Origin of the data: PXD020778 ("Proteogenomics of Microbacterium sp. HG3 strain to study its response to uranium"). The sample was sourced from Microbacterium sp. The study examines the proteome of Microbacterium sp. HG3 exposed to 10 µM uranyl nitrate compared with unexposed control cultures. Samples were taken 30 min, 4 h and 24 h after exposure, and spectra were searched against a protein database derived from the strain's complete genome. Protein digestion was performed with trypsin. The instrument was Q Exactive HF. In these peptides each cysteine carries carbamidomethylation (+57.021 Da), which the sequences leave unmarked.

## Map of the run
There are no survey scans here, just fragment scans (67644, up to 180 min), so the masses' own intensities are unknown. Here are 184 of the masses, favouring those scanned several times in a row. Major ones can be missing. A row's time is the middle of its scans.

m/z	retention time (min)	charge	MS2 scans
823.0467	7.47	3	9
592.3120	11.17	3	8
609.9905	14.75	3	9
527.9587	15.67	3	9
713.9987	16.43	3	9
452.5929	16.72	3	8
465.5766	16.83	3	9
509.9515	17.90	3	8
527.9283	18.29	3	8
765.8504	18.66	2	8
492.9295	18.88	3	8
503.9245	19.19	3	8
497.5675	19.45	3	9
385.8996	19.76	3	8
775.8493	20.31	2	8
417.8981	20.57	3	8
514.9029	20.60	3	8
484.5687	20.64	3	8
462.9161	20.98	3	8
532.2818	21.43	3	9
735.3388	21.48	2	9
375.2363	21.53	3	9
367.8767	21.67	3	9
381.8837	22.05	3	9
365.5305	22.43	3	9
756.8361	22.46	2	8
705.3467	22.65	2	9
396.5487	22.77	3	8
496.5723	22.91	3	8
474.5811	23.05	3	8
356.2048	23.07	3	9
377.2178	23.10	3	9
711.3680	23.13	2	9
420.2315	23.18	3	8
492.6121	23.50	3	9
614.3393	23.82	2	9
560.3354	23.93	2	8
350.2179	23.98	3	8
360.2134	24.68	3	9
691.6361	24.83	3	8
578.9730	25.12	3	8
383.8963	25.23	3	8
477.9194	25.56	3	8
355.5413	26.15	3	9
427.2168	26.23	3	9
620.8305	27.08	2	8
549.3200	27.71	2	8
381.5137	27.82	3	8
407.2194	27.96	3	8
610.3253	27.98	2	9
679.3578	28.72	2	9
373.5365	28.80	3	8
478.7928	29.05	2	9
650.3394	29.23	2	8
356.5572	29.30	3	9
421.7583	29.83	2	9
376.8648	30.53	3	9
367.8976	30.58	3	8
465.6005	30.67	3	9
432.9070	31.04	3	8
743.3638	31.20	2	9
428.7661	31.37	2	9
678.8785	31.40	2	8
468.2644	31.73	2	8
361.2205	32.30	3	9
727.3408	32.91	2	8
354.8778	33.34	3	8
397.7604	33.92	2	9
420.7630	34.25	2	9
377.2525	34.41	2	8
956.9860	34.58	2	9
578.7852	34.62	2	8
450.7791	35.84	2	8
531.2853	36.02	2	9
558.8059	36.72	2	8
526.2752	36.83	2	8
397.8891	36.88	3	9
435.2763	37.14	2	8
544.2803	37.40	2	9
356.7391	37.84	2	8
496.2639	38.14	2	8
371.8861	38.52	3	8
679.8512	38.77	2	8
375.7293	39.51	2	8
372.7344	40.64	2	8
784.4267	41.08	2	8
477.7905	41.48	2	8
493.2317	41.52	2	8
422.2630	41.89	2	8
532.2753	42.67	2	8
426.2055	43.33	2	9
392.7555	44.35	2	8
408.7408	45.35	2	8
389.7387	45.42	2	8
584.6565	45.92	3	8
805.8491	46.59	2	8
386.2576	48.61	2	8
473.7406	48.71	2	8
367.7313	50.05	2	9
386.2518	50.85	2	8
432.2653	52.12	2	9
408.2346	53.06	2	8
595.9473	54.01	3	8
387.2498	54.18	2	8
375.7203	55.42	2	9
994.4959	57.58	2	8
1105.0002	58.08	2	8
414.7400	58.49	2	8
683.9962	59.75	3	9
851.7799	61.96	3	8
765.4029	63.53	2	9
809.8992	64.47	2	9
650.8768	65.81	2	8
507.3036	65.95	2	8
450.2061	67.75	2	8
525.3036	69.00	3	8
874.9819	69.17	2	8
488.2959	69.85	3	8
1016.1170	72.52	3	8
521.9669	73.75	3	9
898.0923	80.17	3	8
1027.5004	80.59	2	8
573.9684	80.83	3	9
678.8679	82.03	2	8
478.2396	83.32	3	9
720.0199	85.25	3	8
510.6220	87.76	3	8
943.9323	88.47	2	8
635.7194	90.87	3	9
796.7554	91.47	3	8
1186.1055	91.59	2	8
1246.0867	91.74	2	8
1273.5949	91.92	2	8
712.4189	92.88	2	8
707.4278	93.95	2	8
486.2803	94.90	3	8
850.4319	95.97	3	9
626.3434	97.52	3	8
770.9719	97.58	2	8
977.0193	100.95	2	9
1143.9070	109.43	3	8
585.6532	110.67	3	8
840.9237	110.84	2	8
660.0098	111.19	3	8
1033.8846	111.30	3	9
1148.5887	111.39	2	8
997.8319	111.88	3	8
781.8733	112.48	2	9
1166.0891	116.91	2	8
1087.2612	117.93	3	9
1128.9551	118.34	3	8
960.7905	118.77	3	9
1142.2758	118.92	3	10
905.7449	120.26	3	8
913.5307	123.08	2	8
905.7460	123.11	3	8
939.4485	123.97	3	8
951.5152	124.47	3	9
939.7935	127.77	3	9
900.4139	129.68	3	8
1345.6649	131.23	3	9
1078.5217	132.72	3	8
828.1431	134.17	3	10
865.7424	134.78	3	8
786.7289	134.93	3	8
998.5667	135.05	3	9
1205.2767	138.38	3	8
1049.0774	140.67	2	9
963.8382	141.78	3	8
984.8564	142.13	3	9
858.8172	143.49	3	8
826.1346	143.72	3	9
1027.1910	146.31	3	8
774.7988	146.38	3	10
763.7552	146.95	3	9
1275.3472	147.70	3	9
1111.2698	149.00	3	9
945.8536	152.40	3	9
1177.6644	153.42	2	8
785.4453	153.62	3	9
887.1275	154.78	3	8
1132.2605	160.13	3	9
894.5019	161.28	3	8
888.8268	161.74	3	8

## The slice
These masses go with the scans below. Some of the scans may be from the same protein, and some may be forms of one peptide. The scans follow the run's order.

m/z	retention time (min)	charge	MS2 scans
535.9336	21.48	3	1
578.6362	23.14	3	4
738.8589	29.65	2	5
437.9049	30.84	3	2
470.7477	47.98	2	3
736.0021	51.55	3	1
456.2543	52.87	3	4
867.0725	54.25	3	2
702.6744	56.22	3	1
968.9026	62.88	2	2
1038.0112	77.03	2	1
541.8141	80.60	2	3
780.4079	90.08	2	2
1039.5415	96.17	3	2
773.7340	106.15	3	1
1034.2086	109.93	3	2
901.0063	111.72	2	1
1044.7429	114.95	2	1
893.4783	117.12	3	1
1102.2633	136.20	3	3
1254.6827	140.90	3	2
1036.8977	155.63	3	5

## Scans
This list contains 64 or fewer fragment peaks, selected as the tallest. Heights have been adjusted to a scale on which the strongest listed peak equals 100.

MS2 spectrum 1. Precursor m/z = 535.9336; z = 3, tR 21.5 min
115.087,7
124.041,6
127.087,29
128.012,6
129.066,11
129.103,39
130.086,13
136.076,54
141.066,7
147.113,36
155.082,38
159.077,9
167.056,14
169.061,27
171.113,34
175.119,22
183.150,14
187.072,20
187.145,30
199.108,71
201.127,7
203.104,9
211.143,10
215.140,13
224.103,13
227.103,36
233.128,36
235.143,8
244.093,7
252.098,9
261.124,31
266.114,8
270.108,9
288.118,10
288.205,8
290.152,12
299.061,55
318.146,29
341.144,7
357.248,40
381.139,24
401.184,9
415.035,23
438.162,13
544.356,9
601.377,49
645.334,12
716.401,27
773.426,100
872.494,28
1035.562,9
What each peak is:
ion	m/z
y1 +K	147.11
y5	544.36
y6 +G	601.38
y7 +N[Deamidated]	716.40
y8 +G	773.43
y9 +V	872.49
y10 +Y	1035.56
b2 +EG	187.07
b3 +T	288.12
y1-H2O	129.10
y1-NH3	130.09
b2-H2O	169.06
b3-H2O	270.11
a2	159.08
int GPY	318.15
Y immonium	136.08
Top candidate: EGTEGPYVGN[Deamidated]GGAIRK
Confidence: secure
Next best: n/a
Protein: 3-isopropylmalate dehydrogenase (NMQ05_10030, A0ACD4B1X5, Microbacterium maritypicum)

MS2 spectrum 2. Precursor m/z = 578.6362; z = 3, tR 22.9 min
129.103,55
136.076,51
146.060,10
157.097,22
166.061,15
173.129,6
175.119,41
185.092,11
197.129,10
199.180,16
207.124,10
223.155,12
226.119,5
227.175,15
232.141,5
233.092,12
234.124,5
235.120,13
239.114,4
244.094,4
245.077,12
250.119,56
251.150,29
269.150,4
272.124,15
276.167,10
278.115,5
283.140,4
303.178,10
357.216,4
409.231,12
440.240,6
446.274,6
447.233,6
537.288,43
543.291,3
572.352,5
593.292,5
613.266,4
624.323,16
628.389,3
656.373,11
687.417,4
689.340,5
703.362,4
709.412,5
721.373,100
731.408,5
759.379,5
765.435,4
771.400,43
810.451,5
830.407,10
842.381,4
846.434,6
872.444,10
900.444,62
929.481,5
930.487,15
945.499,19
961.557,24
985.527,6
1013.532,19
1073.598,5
What each peak is:
ion	m/z
y1 +R	175.12
y2 +G	232.14
y3 +A	303.18
y4 +H	440.24
y5 +P	537.29
y5^2	269.15
y6 +S	624.32
y7 +P	721.37
y13^2	689.34
b5	543.29
b6 +I	656.37
b7 +D	771.40
b8 +E	900.44
b9 +L	1013.53
y7-H2O	703.36
y9-H2O	945.50
b4-NH3^2	235.12
a8	872.44
a9	985.53
int PS-CO	157.10
int PS	185.09
int DE	245.08
Top candidate: VRTEGIDELPSPHAGR
Confidence: secure
Next best: n/a

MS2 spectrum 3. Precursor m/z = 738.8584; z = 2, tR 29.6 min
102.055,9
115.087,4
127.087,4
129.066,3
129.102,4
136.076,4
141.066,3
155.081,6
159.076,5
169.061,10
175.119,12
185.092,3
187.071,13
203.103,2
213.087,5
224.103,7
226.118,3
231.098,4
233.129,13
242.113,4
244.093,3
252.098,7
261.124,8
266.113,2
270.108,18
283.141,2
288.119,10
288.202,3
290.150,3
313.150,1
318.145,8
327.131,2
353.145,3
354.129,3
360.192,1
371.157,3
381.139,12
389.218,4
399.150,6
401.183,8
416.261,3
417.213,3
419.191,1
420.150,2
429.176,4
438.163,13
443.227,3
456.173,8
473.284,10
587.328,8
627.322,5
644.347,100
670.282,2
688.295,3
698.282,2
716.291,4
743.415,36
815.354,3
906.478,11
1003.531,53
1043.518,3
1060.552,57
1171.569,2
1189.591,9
Relative to scan 1, the neutral mass is about 129.08 Da lighter. Recurring here: that scan's b2 and b3. Shifted by that mass: that scan's y7 to 587.33 (y6 here), y8 to 644.35 (y7 here), y9 to 743.42 (y8 here), y10 to 906.48 (y9 here).
What each peak is:
ion	m/z
y1 +R	175.12
y2 +I	288.20
y4 +GA	416.26
y5 +G	473.28
y6 +N	587.33
y7 +G	644.35
y8 +V	743.42
y9 +Y	906.48
y10 +P	1003.53
y11 +G	1060.55
y12 +E	1189.59
b2 +EG	187.07
b3 +T	288.12
y7-NH3	627.32
y11-NH3	1043.52
b2-H2O	169.06
b3-H2O	270.11
b4-H2O	399.15
b5-H2O	456.17
b7-H2O	716.29
b8-H2O	815.35
a1	102.06
a2	159.08
int GP-CO	127.09
int GA	129.07
int GP	155.08
int TE-CO	203.10
int TE-H2O	213.09
int TE	231.10
int PY-CO	233.13
int PY	261.12
int GPY	318.15
int PYV	360.19
int GPYV	417.21
Y immonium	136.08
Top candidate: EGTEGPYVGNGGAIR
Confidence: secure
Next best: n/a
Protein: 3-isopropylmalate dehydrogenase (NMQ05_10030, A0ACD4B1X5, Microbacterium maritypicum)

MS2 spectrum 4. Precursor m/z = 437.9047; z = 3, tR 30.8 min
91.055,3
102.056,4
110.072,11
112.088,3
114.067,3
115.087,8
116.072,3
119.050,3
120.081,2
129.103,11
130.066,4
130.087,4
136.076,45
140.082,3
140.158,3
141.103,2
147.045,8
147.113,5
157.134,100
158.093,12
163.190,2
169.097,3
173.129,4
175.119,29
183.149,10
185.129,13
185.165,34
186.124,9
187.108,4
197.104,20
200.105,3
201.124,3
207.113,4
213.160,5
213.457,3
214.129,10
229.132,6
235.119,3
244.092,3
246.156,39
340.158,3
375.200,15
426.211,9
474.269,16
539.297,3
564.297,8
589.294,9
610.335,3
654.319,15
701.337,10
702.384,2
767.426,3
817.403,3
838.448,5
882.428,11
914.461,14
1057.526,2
What each peak is:
ion	m/z
y1 +R	175.12
y2 +A	246.16
y3 +E	375.20
y4 +V	474.27
y5 +D	589.29
y6 +L	702.38
y7 +D	817.40
y8 +P	914.46
y10^2 +GR	564.30
b2 +AL	185.13
b6	610.34
b8 +LD	838.45
y1-NH3	158.09
y2-NH3	229.13
a2	157.13
int GR	214.13
int GRPD	426.21
E immonium	102.06
R-NH3 immonium	112.09
Top candidate: ALGRPDLDVEAR
Confidence: secure
Next best: n/a
Protein: Uncharacterized protein (F6W70_12180, A0AAD3ZXM1, Microbacterium maritypicum)

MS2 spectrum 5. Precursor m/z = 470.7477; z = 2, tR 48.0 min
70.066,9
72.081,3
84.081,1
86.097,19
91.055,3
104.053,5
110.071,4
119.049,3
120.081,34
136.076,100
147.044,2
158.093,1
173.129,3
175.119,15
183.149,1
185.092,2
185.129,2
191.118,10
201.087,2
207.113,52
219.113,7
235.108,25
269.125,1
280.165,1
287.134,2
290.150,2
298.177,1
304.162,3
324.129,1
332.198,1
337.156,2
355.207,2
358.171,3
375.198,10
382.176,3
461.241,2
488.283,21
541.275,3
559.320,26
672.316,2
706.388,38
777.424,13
What each peak is:
ion	m/z
y1 +R	175.12
y2 +E	304.16
y3 +A	375.20
y4 +L	488.28
y5 +A	559.32
y5^2	280.17
y6 +F	706.39
y7 +A	777.42
b2 +YA	235.11
b3 +F	382.18
y1-NH3	158.09
y2-NH3	287.13
y3-NH3	358.17
a2	207.11
int AL	185.13
int AF-CO	191.12
int AE	201.09
int AF	219.11
int AFA	290.15
int FAL	332.20
L/I immonium	86.10
F immonium	120.08
Y immonium	136.08
Top candidate: YAFALAER
Confidence: secure
Next best: n/a
Protein: a variant or close relative of 3-isopropylmalate dehydrogenase (NMQ05_10030, A0ACD4B1X5, Microbacterium maritypicum)

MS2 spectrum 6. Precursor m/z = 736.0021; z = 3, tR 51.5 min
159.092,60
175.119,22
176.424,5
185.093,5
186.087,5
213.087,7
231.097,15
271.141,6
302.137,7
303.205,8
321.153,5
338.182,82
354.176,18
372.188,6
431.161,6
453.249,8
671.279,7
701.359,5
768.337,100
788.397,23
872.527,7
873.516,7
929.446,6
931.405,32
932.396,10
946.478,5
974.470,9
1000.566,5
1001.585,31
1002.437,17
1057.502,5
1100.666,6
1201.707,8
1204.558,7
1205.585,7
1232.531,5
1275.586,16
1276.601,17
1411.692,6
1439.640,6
What each peak is:
ion	m/z
y1 +R	175.12
y2 +Y	338.18
y5 +SMD	671.28
y6 +P	768.34
y7 +Y	931.41
y8 +A	1002.44
y10 +TE	1232.53
b6	701.36
b7 +S	788.40
b8 +W	974.47
b10 +TE	1204.56
b11 +A	1275.59
y2-NH3	321.15
b9-H2O	1057.50
a8	946.48
int PS	185.09
int TE-H2O	213.09
int TE	231.10
int TEA	302.14
int PSMD	431.16
W immonium	159.09
Top candidate: LRESSQSWTEAYPSMDYR
Confidence: secure
Next best: n/a
Protein: SIS domain-containing protein (MLI01_00550, A0A4Y4B3V6, Microbacterium maritypicum)

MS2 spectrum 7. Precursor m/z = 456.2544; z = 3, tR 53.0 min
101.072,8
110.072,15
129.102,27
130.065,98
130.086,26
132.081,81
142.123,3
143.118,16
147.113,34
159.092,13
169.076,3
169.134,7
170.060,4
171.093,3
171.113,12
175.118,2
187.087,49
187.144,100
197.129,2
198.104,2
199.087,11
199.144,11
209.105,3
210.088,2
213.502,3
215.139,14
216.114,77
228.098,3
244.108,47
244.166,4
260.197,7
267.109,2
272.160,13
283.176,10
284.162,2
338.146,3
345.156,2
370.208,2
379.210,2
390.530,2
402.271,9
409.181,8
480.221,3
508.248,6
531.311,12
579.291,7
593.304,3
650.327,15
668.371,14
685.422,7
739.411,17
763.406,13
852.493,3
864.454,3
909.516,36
What each peak is:
ion	m/z
y1 +K	147.11
y2 +L	260.20
y4 +AA	402.27
y5 +E	531.31
y6 +H	668.37
y7 +A	739.41
y7^2	370.21
y8 +L	852.49
y9 +G	909.52
b2 +GW	244.11
b3 +T	345.16
y1-H2O	129.10
y1-NH3	130.09
a2	216.11
int TIG	272.16
int AHE	338.15
int GLAH	379.21
int AHEA	409.18
H immonium	110.07
W immonium	159.09
Top candidate: GWTIGLAHEAALK
Confidence: secure
Next best: n/a
Protein: SIS domain-containing protein (MLI01_00550, A0A4Y4B3V6, Microbacterium maritypicum)

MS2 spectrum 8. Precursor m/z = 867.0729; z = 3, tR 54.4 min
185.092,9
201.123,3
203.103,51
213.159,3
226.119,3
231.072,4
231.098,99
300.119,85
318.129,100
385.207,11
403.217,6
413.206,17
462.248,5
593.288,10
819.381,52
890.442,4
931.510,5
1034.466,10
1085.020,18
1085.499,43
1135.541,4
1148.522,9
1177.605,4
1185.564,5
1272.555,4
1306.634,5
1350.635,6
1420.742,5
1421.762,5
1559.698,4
What each peak is:
ion	m/z
y3 +WTR	462.25
y4 +M	593.29
y6 +PE	819.38
y8 +SQ	1034.47
y9 +N	1148.52
y18^2	1085.02
b2 +TE	231.10
b3 +S	318.13
b3-H2O	300.12
b4-H2O	413.21
a2	203.10
int SL	201.12
int QP	226.12
Top candidate: TESLPGAHMREELNSQPEMWTR
Confidence: probable
Next best: n/a
Protein: SIS domain-containing protein (MLI01_00550, A0A4Y4B3V6, Microbacterium maritypicum)

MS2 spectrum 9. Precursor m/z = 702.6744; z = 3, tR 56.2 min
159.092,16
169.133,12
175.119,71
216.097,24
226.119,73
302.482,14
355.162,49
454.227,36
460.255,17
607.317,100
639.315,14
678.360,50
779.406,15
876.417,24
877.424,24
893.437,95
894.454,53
What each peak is:
ion	m/z
y1 +R	175.12
y4 +GVE	460.26
y5 +F	607.32
y6 +A	678.36
y7 +T	779.41
y8 +N	893.44
y8-NH3	876.42
int NT	216.10
int PQ	226.12
int PQE	355.16
int PQEV	454.23
int PQEVAN	639.32
y8-NH3 M+1	877.42
Top candidate: GTPQEVANETSVNTAFGVER
Confidence: probable
Next best: n/a
Protein: 3-isopropylmalate dehydrogenase (NMQ05_10030, A0ACD4B1X5, Microbacterium maritypicum)

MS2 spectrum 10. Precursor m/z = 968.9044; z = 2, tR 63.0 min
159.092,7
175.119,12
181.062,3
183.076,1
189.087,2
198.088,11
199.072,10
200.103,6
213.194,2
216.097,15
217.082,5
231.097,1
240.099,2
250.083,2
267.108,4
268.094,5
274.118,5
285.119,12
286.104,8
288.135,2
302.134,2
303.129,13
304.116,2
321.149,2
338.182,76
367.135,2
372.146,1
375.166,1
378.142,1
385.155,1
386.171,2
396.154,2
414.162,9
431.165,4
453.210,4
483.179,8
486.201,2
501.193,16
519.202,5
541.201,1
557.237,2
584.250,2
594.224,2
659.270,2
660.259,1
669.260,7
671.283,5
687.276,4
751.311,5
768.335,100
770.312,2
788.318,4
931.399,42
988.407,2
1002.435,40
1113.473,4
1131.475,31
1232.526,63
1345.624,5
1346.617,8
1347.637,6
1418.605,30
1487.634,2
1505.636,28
Relative to scan 6, the neutral mass is about 269.19 Da lighter. Recurring here: scan 6's y1, y2, y5, y6, y7, y8 and y10. Shifted by that mass: scan 6's b7 to 519.20 (b5 here).
What each peak is:
ion	m/z
y1 +R	175.12
y2 +Y	338.18
y3 +D	453.21
y4 +M	584.25
y5 +S	671.28
y6 +P	768.34
y7 +Y	931.40
y8 +A	1002.44
y9 +E	1131.48
y10 +T	1232.53
y11 +W	1418.61
y12 +S	1505.64
b2 +ES	217.08
b3 +S	304.12
b5 +QS	519.20
y6-NH3	751.31
y9-H2O	1113.47
y9-H2O^2	557.24
y12-H2O	1487.63
b2-H2O	199.07
b3-H2O	286.10
b4-H2O	414.16
b5-H2O	501.19
b6-H2O	687.28
b7-H2O	788.32
b9-H2O	988.41
a2	189.09
int SQ-H2O	198.09
int SQ	216.10
int TE	231.10
int SW	274.12
int SSQ-H2O	285.12
int WT	288.14
int TEA	302.13
int SSQ	303.13
int SWT	375.17
int PSMDY	594.22
W immonium	159.09
Top candidate: ESSQSWTEAYPSMDYR
Confidence: secure
Next best: n/a
Protein: SIS domain-containing protein (MLI01_00550, A0A4Y4B3V6, Microbacterium maritypicum)

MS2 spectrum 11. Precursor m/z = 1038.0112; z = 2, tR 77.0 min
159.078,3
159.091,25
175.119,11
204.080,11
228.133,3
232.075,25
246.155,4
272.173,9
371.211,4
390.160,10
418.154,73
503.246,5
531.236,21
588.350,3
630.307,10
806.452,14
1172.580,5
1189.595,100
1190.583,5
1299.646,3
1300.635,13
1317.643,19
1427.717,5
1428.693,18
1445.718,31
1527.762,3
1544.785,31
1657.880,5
What each peak is:
ion	m/z
y1 +R	175.12
y2 +A	246.16
y5 +QTI	588.35
y7 +FA	806.45
y11	1189.60
y12 +Q	1317.64
y13 +Q	1445.72
y14 +V	1544.79
y15 +I	1657.88
b2 +CA	232.08
b3 +W	418.15
b4 +I	531.24
b5 +V	630.31
y11-NH3	1172.58
y12-H2O	1299.65
y12-NH3	1300.64
y13-H2O	1427.72
y13-NH3	1428.69
y14-NH3	1527.76
a2	204.08
a3	390.16
a4	503.25
int VQ	228.13
int AWI	371.21
W immonium	159.09
Top candidate: CAWIVQQPNGDFAQTIAR
Confidence: secure
Next best: n/a
Protein: Putative phenylacetic acid degradation protein PaaC/phenylacetate-CoA oxygenase, PaaI subunit (MLI01_12830, A0A4Y4B3R9, Microbacterium maritypicum)

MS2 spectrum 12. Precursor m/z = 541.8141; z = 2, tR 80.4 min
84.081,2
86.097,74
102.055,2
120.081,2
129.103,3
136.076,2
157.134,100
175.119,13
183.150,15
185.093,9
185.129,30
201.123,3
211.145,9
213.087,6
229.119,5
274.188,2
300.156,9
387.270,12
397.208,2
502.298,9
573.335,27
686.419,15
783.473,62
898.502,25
What each peak is:
ion	m/z
y1 +R	175.12
y2 +V	274.19
y3 +L	387.27
y4 +D	502.30
y5 +A	573.34
y6 +L	686.42
y7 +P	783.47
y8 +D	898.50
b2 +AI	185.13
b3 +D	300.16
b4 +P	397.21
a2	157.13
int PL-CO	183.15
int DP-CO	185.09
int ID-CO	201.12
int PL	211.15
int DP	213.09
int ID	229.12
L/I immonium	86.10
Top candidate: AIDPLADLVR
Confidence: secure
Next best: n/a
Protein: SIS domain-containing protein (MLI01_00550, A0A4Y4B3V6, Microbacterium maritypicum)

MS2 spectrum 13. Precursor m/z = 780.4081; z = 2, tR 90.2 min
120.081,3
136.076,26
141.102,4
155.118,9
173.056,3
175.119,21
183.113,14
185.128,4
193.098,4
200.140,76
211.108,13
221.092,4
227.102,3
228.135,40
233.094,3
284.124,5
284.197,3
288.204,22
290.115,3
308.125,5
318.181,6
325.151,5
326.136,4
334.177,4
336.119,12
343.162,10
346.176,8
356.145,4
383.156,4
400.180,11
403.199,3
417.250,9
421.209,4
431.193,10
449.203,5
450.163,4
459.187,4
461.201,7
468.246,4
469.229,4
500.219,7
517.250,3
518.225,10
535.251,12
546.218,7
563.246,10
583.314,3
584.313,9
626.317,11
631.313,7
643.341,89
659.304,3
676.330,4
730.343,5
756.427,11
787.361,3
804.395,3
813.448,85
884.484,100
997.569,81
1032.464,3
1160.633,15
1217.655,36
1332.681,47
What each peak is:
ion	m/z
y1 +R	175.12
y2 +L	288.20
y3 +E	417.25
y5 +PE	643.34
y6 +I	756.43
y7 +G	813.45
y8 +A	884.48
y9 +L	997.57
y10 +Y	1160.63
y11 +G	1217.66
y12 +D	1332.68
b2 +NL	228.14
b3 +D	343.16
b4 +G	400.18
b5 +Y	563.25
b6 +L	676.33
b8 +AG	804.40
y5-NH3	626.32
b2-NH3	211.11
b3-H2O	325.15
b3-NH3	326.14
b4-NH3	383.16
b5-NH3	546.22
b6-NH3	659.30
b7-NH3	730.34
b8-NH3	787.36
a2	200.14
a5	535.25
int DG	173.06
int LA	185.13
int GY-CO	193.10
int GY	221.09
int PE	227.10
int GYL	334.18
int DGY	336.12
int PEE	356.15
int LDGY	449.20
int IPEE	469.23
Y immonium	136.08
Top candidate: NLDGYLAGIPEELR
Confidence: secure
Next best: n/a

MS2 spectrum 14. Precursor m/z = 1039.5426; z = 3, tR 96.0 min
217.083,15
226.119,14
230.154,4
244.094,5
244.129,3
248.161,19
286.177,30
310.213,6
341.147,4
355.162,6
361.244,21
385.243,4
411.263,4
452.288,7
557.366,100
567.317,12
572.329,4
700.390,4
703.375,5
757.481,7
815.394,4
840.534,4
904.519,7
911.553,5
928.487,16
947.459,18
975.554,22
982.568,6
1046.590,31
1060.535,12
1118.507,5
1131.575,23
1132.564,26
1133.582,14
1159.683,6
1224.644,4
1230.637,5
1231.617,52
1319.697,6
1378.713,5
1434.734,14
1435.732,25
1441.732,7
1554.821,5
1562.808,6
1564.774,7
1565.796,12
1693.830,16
What each peak is:
ion	m/z
y2 +TK	248.16
y3 +L	361.24
y5 +PV	557.37
y7 +SI	757.48
y8 +M[Oxidation]	904.52
y9 +A	975.55
y10 +A	1046.59
y11 +L	1159.68
y12 +C	1319.70
y13 +D	1434.73
y14 +Q	1562.81
b2 +SE	217.08
b10	1118.51
b13 +IPL	1441.73
b14 +L	1554.82
y2-H2O	230.15
y9-CH4SO	911.55
int PQ	226.12
int QD	244.09
int IPV	310.21
int PQE	355.16
int PVLT	411.26
int QIPL	452.29
int PLLQD	567.32
y13 M+1	1435.73
Top candidate: SESPQEFKGQIPLLQDCLAAM[Oxidation]SIPVLTK
Confidence: secure
Next best: n/a
Apparently also in the isolation window: TALVEEGFVALSCGAFHIR (2+), giving b3 286.18, b4 385.24, y4 572.33, y6 700.39, y8 947.46, y9 1060.54, y10 1131.58, y11 1230.64

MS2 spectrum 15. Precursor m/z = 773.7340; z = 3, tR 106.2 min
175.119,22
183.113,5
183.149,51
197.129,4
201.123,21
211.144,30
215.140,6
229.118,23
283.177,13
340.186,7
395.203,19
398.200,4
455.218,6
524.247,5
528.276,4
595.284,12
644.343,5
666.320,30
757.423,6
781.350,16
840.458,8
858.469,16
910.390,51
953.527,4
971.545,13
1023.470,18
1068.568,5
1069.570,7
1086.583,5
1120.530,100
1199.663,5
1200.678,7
What each peak is:
ion	m/z
y1 +R	175.12
y3 +GY	395.20
y4 +E	524.25
y5 +A	595.28
y6 +A	666.32
y7 +D	781.35
y8 +E	910.39
y9 +L	1023.47
y10 +P	1120.53
b2 +ID	229.12
b7	757.42
b10 +DLT	1086.58
b11 +L	1199.66
b10-H2O	1068.57
a2	201.12
int LP-CO	183.15
int LT-H2O	197.13
int LP	211.14
int LT	215.14
int PGK	283.18
int PLE	340.19
int DPGK	398.20
int PGKVFD	644.34
b10-H2O M+1	1069.57
Top candidate: IDPGKVFDLTLPLEDAAEGYR
Confidence: secure
Next best: n/a

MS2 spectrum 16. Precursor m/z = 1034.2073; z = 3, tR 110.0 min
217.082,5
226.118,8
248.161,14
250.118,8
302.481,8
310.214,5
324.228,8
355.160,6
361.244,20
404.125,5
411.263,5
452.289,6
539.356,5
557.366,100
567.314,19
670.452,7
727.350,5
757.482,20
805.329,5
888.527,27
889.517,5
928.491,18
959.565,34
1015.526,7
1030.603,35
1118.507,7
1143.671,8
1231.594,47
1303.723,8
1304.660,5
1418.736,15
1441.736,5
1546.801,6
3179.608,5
Compared with scan 14, the neutral mass is about 16.01 Da lighter. Shared peaks include that scan's b2, b10, b13, y2, y3, y5 and y7. Shifted by that mass: scan 14's y8 to 888.53, y9 to 959.57, y10 to 1030.60, y11 to 1143.67, y13 to 1418.74.
What each peak is:
ion	m/z
y2 +TK	248.16
y3 +L	361.24
y5 +PV	557.37
y6 +I	670.45
y7 +S	757.48
y8 +M	888.53
y9 +A	959.57
y10 +A	1030.60
y11 +L	1143.67
y12 +C	1303.72
y13 +D	1418.74
y14 +Q	1546.80
b2 +SE	217.08
b7	805.33
b10 +KGQ	1118.51
b11 +I	1231.59
b13 +PL	1441.74
y5-H2O	539.36
int PQ	226.12
int IPV	310.21
int IPL	324.23
int PQE	355.16
int QDC	404.13
int PVLT	411.26
int QIPL	452.29
int PLLQD	567.31
int PLLQDC	727.35
Top candidate: SESPQEFKGQIPLLQDCLAAMSIPVLTK
Confidence: secure
Next best: n/a

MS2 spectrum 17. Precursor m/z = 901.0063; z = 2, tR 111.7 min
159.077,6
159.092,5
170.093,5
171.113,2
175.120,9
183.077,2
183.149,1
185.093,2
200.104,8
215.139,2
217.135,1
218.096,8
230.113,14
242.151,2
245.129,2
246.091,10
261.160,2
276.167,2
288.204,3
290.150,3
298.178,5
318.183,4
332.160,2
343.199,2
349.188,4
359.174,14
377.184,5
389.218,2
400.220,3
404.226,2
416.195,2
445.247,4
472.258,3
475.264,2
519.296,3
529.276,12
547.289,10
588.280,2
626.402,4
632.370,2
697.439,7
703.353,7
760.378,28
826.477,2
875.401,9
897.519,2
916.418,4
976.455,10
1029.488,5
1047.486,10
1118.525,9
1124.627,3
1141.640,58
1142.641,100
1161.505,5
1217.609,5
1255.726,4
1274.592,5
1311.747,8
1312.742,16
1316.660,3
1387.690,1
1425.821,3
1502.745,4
What each peak is:
ion	m/z
y1 +R	175.12
y2 +L	288.20
y6	626.40
y7 +A	697.44
y8 +E	826.48
y9 +A	897.52
y11 +PF	1141.64
y13 +GI	1311.75
b2 +SA	159.08
b3 +A	230.11
b4 +F	377.18
b6 +LG	547.29
b4-H2O	359.17
b5-H2O	472.26
b6-H2O	529.28
a4	349.19
a6	519.30
int IGA	242.15
int AAF	290.15
int FLG	318.18
int AFLG	389.22
Top candidate: SAAFLGIPFAEAPIGALR
Confidence: secure
Next best: n/a
Apparently also in the isolation window: NMITGAAQMDGAILVVAATDGPMAQTR (3+), giving b2 246.09, y2 276.17, y3 404.23, y4 475.26, b6 588.28, y6 703.35, y7 760.38, y9 976.46, y10 1047.49, y11 1118.53, b12 1161.51, b13 1274.59, y13 1316.66

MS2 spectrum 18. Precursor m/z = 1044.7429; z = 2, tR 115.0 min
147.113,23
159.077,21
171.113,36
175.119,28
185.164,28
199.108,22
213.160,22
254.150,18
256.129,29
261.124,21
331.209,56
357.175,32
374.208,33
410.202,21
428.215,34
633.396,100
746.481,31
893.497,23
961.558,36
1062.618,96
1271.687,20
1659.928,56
What each peak is: -
Top candidate: unidentified

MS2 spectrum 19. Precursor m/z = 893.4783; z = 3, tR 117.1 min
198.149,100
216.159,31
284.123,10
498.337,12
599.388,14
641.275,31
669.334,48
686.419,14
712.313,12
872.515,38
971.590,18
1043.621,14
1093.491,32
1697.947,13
What each peak is:
ion	m/z
y4	498.34
y5 +T	599.39
y6 +S	686.42
y8 +SV	872.52
y9 +V	971.59
b6	669.33
int PAD	284.12
int PADEID	641.28
Top candidate: HVFDAVPADEIDAAALAVSVSTPLLR at M+1
Confidence: uncertain
Next best: n/a

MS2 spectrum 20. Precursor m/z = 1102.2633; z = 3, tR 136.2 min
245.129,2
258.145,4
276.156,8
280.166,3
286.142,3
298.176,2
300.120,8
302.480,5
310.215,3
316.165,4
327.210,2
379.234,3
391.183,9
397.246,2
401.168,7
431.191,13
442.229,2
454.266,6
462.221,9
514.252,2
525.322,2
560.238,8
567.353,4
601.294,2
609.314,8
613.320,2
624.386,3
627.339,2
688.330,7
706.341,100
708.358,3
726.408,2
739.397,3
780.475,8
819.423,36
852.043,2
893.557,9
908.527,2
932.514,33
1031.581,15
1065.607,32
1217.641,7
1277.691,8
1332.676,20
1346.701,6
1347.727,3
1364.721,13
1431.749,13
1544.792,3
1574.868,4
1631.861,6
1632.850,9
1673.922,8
What each peak is:
ion	m/z
y2 +EK	276.16
y3 +D	391.18
y4 +A	462.22
y6 +PF	706.34
y7 +L	819.42
y8 +L	932.51
y9 +V	1031.58
y11 +DA	1217.64
y12 +D	1332.68
y13 +V	1431.75
y15 +SL	1631.86
b3 +GRI	327.21
b5 +PT	525.32
b6 +V	624.39
b8 +GV	780.48
b9 +I	893.56
b11 +GD	1065.61
b13 +PD	1277.69
b14 +S	1364.72
b16 +PL	1574.87
b17 +V	1673.92
y2-H2O	258.15
y6-H2O	688.33
b14-H2O	1346.70
int PF	245.13
int PTV-H2O	280.17
int IGD	286.14
int PTV	298.18
int PDS	300.12
int PLV	310.22
int PFA	316.17
int SPLV	397.25
int VDDA	401.17
int PFAD	431.19
int PTVGV	454.27
int PFADE	560.24
int PTVGVI	567.35
Top candidate: GRIPTVGVIGDPDSPLVSLVDDAVLLPFADEK
Confidence: secure
Next best: n/a
Protein: a variant or close relative of SIS domain-containing protein (MLI01_00550, A0A4Y4B3V6, Microbacterium maritypicum)

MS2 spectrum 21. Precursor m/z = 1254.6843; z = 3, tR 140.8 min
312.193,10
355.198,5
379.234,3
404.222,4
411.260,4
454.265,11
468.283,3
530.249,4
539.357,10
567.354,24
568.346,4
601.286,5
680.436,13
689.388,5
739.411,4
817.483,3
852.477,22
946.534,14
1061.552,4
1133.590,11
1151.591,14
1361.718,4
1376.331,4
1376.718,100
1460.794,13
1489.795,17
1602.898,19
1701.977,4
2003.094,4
What each peak is:
ion	m/z
y3 +QTR	404.22
y6 +SVV	689.39
y7 +K	817.48
y8 +E	946.53
y9 +D	1061.55
y12 +PFA	1376.72
y13 +L	1489.80
y14 +L	1602.90
y15 +V	1701.98
b3 +IPT	312.19
b4 +V	411.26
b5 +G	468.28
b6 +V	567.35
b7 +I	680.44
b9 +GD	852.48
b12 +PDS	1151.59
b14 +PL	1361.72
b15 +V	1460.79
b12-H2O	1133.59
a6	539.36
int PTVG	355.20
int PTVGV	454.27
Top candidate: IPTVGVIGDPDSPLVSLVDDAVLLPFADEKSVVQTR
Confidence: secure
Next best: n/a
Protein: a variant or close relative of SIS domain-containing protein (MLI01_00550, A0A4Y4B3V6, Microbacterium maritypicum)

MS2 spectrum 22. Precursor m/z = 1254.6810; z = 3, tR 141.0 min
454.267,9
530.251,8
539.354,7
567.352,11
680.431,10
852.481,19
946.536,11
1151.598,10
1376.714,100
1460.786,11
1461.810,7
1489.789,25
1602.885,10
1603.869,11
Same precursor as scan 21 and at about the same time. Recurring here: that scan's b7, b9, b12, b15, y8, y12, y13 and y14.
What each peak is:
ion	m/z
y8	946.54
y12	1376.71
y13 +L	1489.79
y14 +L	1602.89
b6	567.35
b7 +I	680.43
b9 +GD	852.48
b12 +PDS	1151.60
b15 +PLV	1460.79
a6	539.35
int PTVGV	454.27
Top candidate: IPTVGVIGDPDSPLVSLVDDAVLLPFADEKSVVQTR
Confidence: probable
Next best: n/a
Protein: a variant or close relative of SIS domain-containing protein (MLI01_00550, A0A4Y4B3V6, Microbacterium maritypicum)

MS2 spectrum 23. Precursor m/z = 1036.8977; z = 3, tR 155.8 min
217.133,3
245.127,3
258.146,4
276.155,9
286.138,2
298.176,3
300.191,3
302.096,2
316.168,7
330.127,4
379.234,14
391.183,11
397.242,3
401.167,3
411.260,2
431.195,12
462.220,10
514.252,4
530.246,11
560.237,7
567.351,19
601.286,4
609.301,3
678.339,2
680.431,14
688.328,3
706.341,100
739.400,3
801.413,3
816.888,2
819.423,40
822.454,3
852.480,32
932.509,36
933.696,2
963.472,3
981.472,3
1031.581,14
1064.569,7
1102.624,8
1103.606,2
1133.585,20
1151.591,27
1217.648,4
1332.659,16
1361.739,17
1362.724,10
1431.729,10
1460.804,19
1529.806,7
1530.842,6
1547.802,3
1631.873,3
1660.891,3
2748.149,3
What each peak is:
ion	m/z
y2 +EK	276.16
y3 +D	391.18
y4 +A	462.22
y6 +PF	706.34
y7 +L	819.42
y8 +L	932.51
y9 +V	1031.58
y10 +A	1102.62
b4	411.26
b6 +GV	567.35
b7 +I	680.43
b9 +GD	852.48
b11 +PD	1064.57
b12 +S	1151.59
b14 +PL	1361.74
b15 +V	1460.80
b17 +SL	1660.89
y2-H2O	258.15
y6-H2O	688.33
y7-H2O	801.41
b12-H2O	1133.59
b16-H2O	1529.81
int PF-CO	217.13
int PF	245.13
int IGD	286.14
int PTV	298.18
int LVS	300.19
int PFA	316.17
int SPLV	397.24
int PFAD	431.20
int PFADE	560.24
Top candidate: IPTVGVIGDPDSPLVSLVDEAVLLPFADEK at M+3
Confidence: secure
Next best: n/a
Protein: SIS domain-containing protein (MLI01_00550, A0A4Y4B3V6, Microbacterium maritypicum)

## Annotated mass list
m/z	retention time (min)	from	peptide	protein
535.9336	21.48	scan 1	EGTEGPYVGN[Deamidated]GGAIRK	3-isopropylmalate dehydrogenase (A0ACD4B1X5)
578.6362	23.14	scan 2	VRTEGIDELPSPHAGR	-
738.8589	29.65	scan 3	EGTEGPYVGNGGAIR	3-isopropylmalate dehydrogenase (A0ACD4B1X5)
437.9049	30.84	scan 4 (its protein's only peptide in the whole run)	ALGRPDLDVEAR	Uncharacterized protein (A0AAD3ZXM1) (rests on one peptide)
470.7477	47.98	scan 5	YAFALAER	a variant or close relative of 3-isopropylmalate dehydrogenase (A0ACD4B1X5)
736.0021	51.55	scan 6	LRESSQSWTEAYPSMDYR	SIS domain-containing protein (A0A4Y4B3V6)
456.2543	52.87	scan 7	GWTIGLAHEAALK	SIS domain-containing protein (A0A4Y4B3V6)
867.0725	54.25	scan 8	TESLPGAHMREELNSQPEMWTR	SIS domain-containing protein (A0A4Y4B3V6)
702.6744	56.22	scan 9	GTPQEVANETSVNTAFGVER	3-isopropylmalate dehydrogenase (A0ACD4B1X5)
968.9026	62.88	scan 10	ESSQSWTEAYPSMDYR	SIS domain-containing protein (A0A4Y4B3V6)
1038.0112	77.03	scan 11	CAWIVQQPNGDFAQTIAR	Putative phenylacetic acid degradation protein PaaC/phenylacetate-CoA oxygenase, PaaI subunit (A0A4Y4B3R9)
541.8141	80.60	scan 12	AIDPLADLVR	SIS domain-containing protein (A0A4Y4B3V6)
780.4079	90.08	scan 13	NLDGYLAGIPEELR	-
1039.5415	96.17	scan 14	SESPQEFKGQIPLLQDCLAAM[Oxidation]SIPVLTK	-
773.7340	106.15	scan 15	IDPGKVFDLTLPLEDAAEGYR	-
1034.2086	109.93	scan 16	SESPQEFKGQIPLLQDCLAAMSIPVLTK	-
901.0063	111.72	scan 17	SAAFLGIPFAEAPIGALR	-
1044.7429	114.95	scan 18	not assigned	-
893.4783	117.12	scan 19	HVFDAVPADEIDAAALAVSVSTPLLR at M+1 (uncertain)	-
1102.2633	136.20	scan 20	GRIPTVGVIGDPDSPLVSLVDDAVLLPFADEK	a variant or close relative of SIS domain-containing protein (A0A4Y4B3V6)
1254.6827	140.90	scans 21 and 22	IPTVGVIGDPDSPLVSLVDDAVLLPFADEKSVVQTR	a variant or close relative of SIS domain-containing protein (A0A4Y4B3V6)
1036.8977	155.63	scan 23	IPTVGVIGDPDSPLVSLVDEAVLLPFADEK at M+3	SIS domain-containing protein (A0A4Y4B3V6)

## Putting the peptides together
- Scans 1, 3, 5 and 9: 4 peptides of 3-isopropylmalate dehydrogenase (NMQ05_10030, A0ACD4B1X5, Microbacterium maritypicum) or of its close relatives.
- Scans 6, 7, 8, 10, 12, 20, 21, 22 and 23: 8 peptides of SIS domain-containing protein (MLI01_00550, A0A4Y4B3V6, Microbacterium maritypicum) or of its close relatives.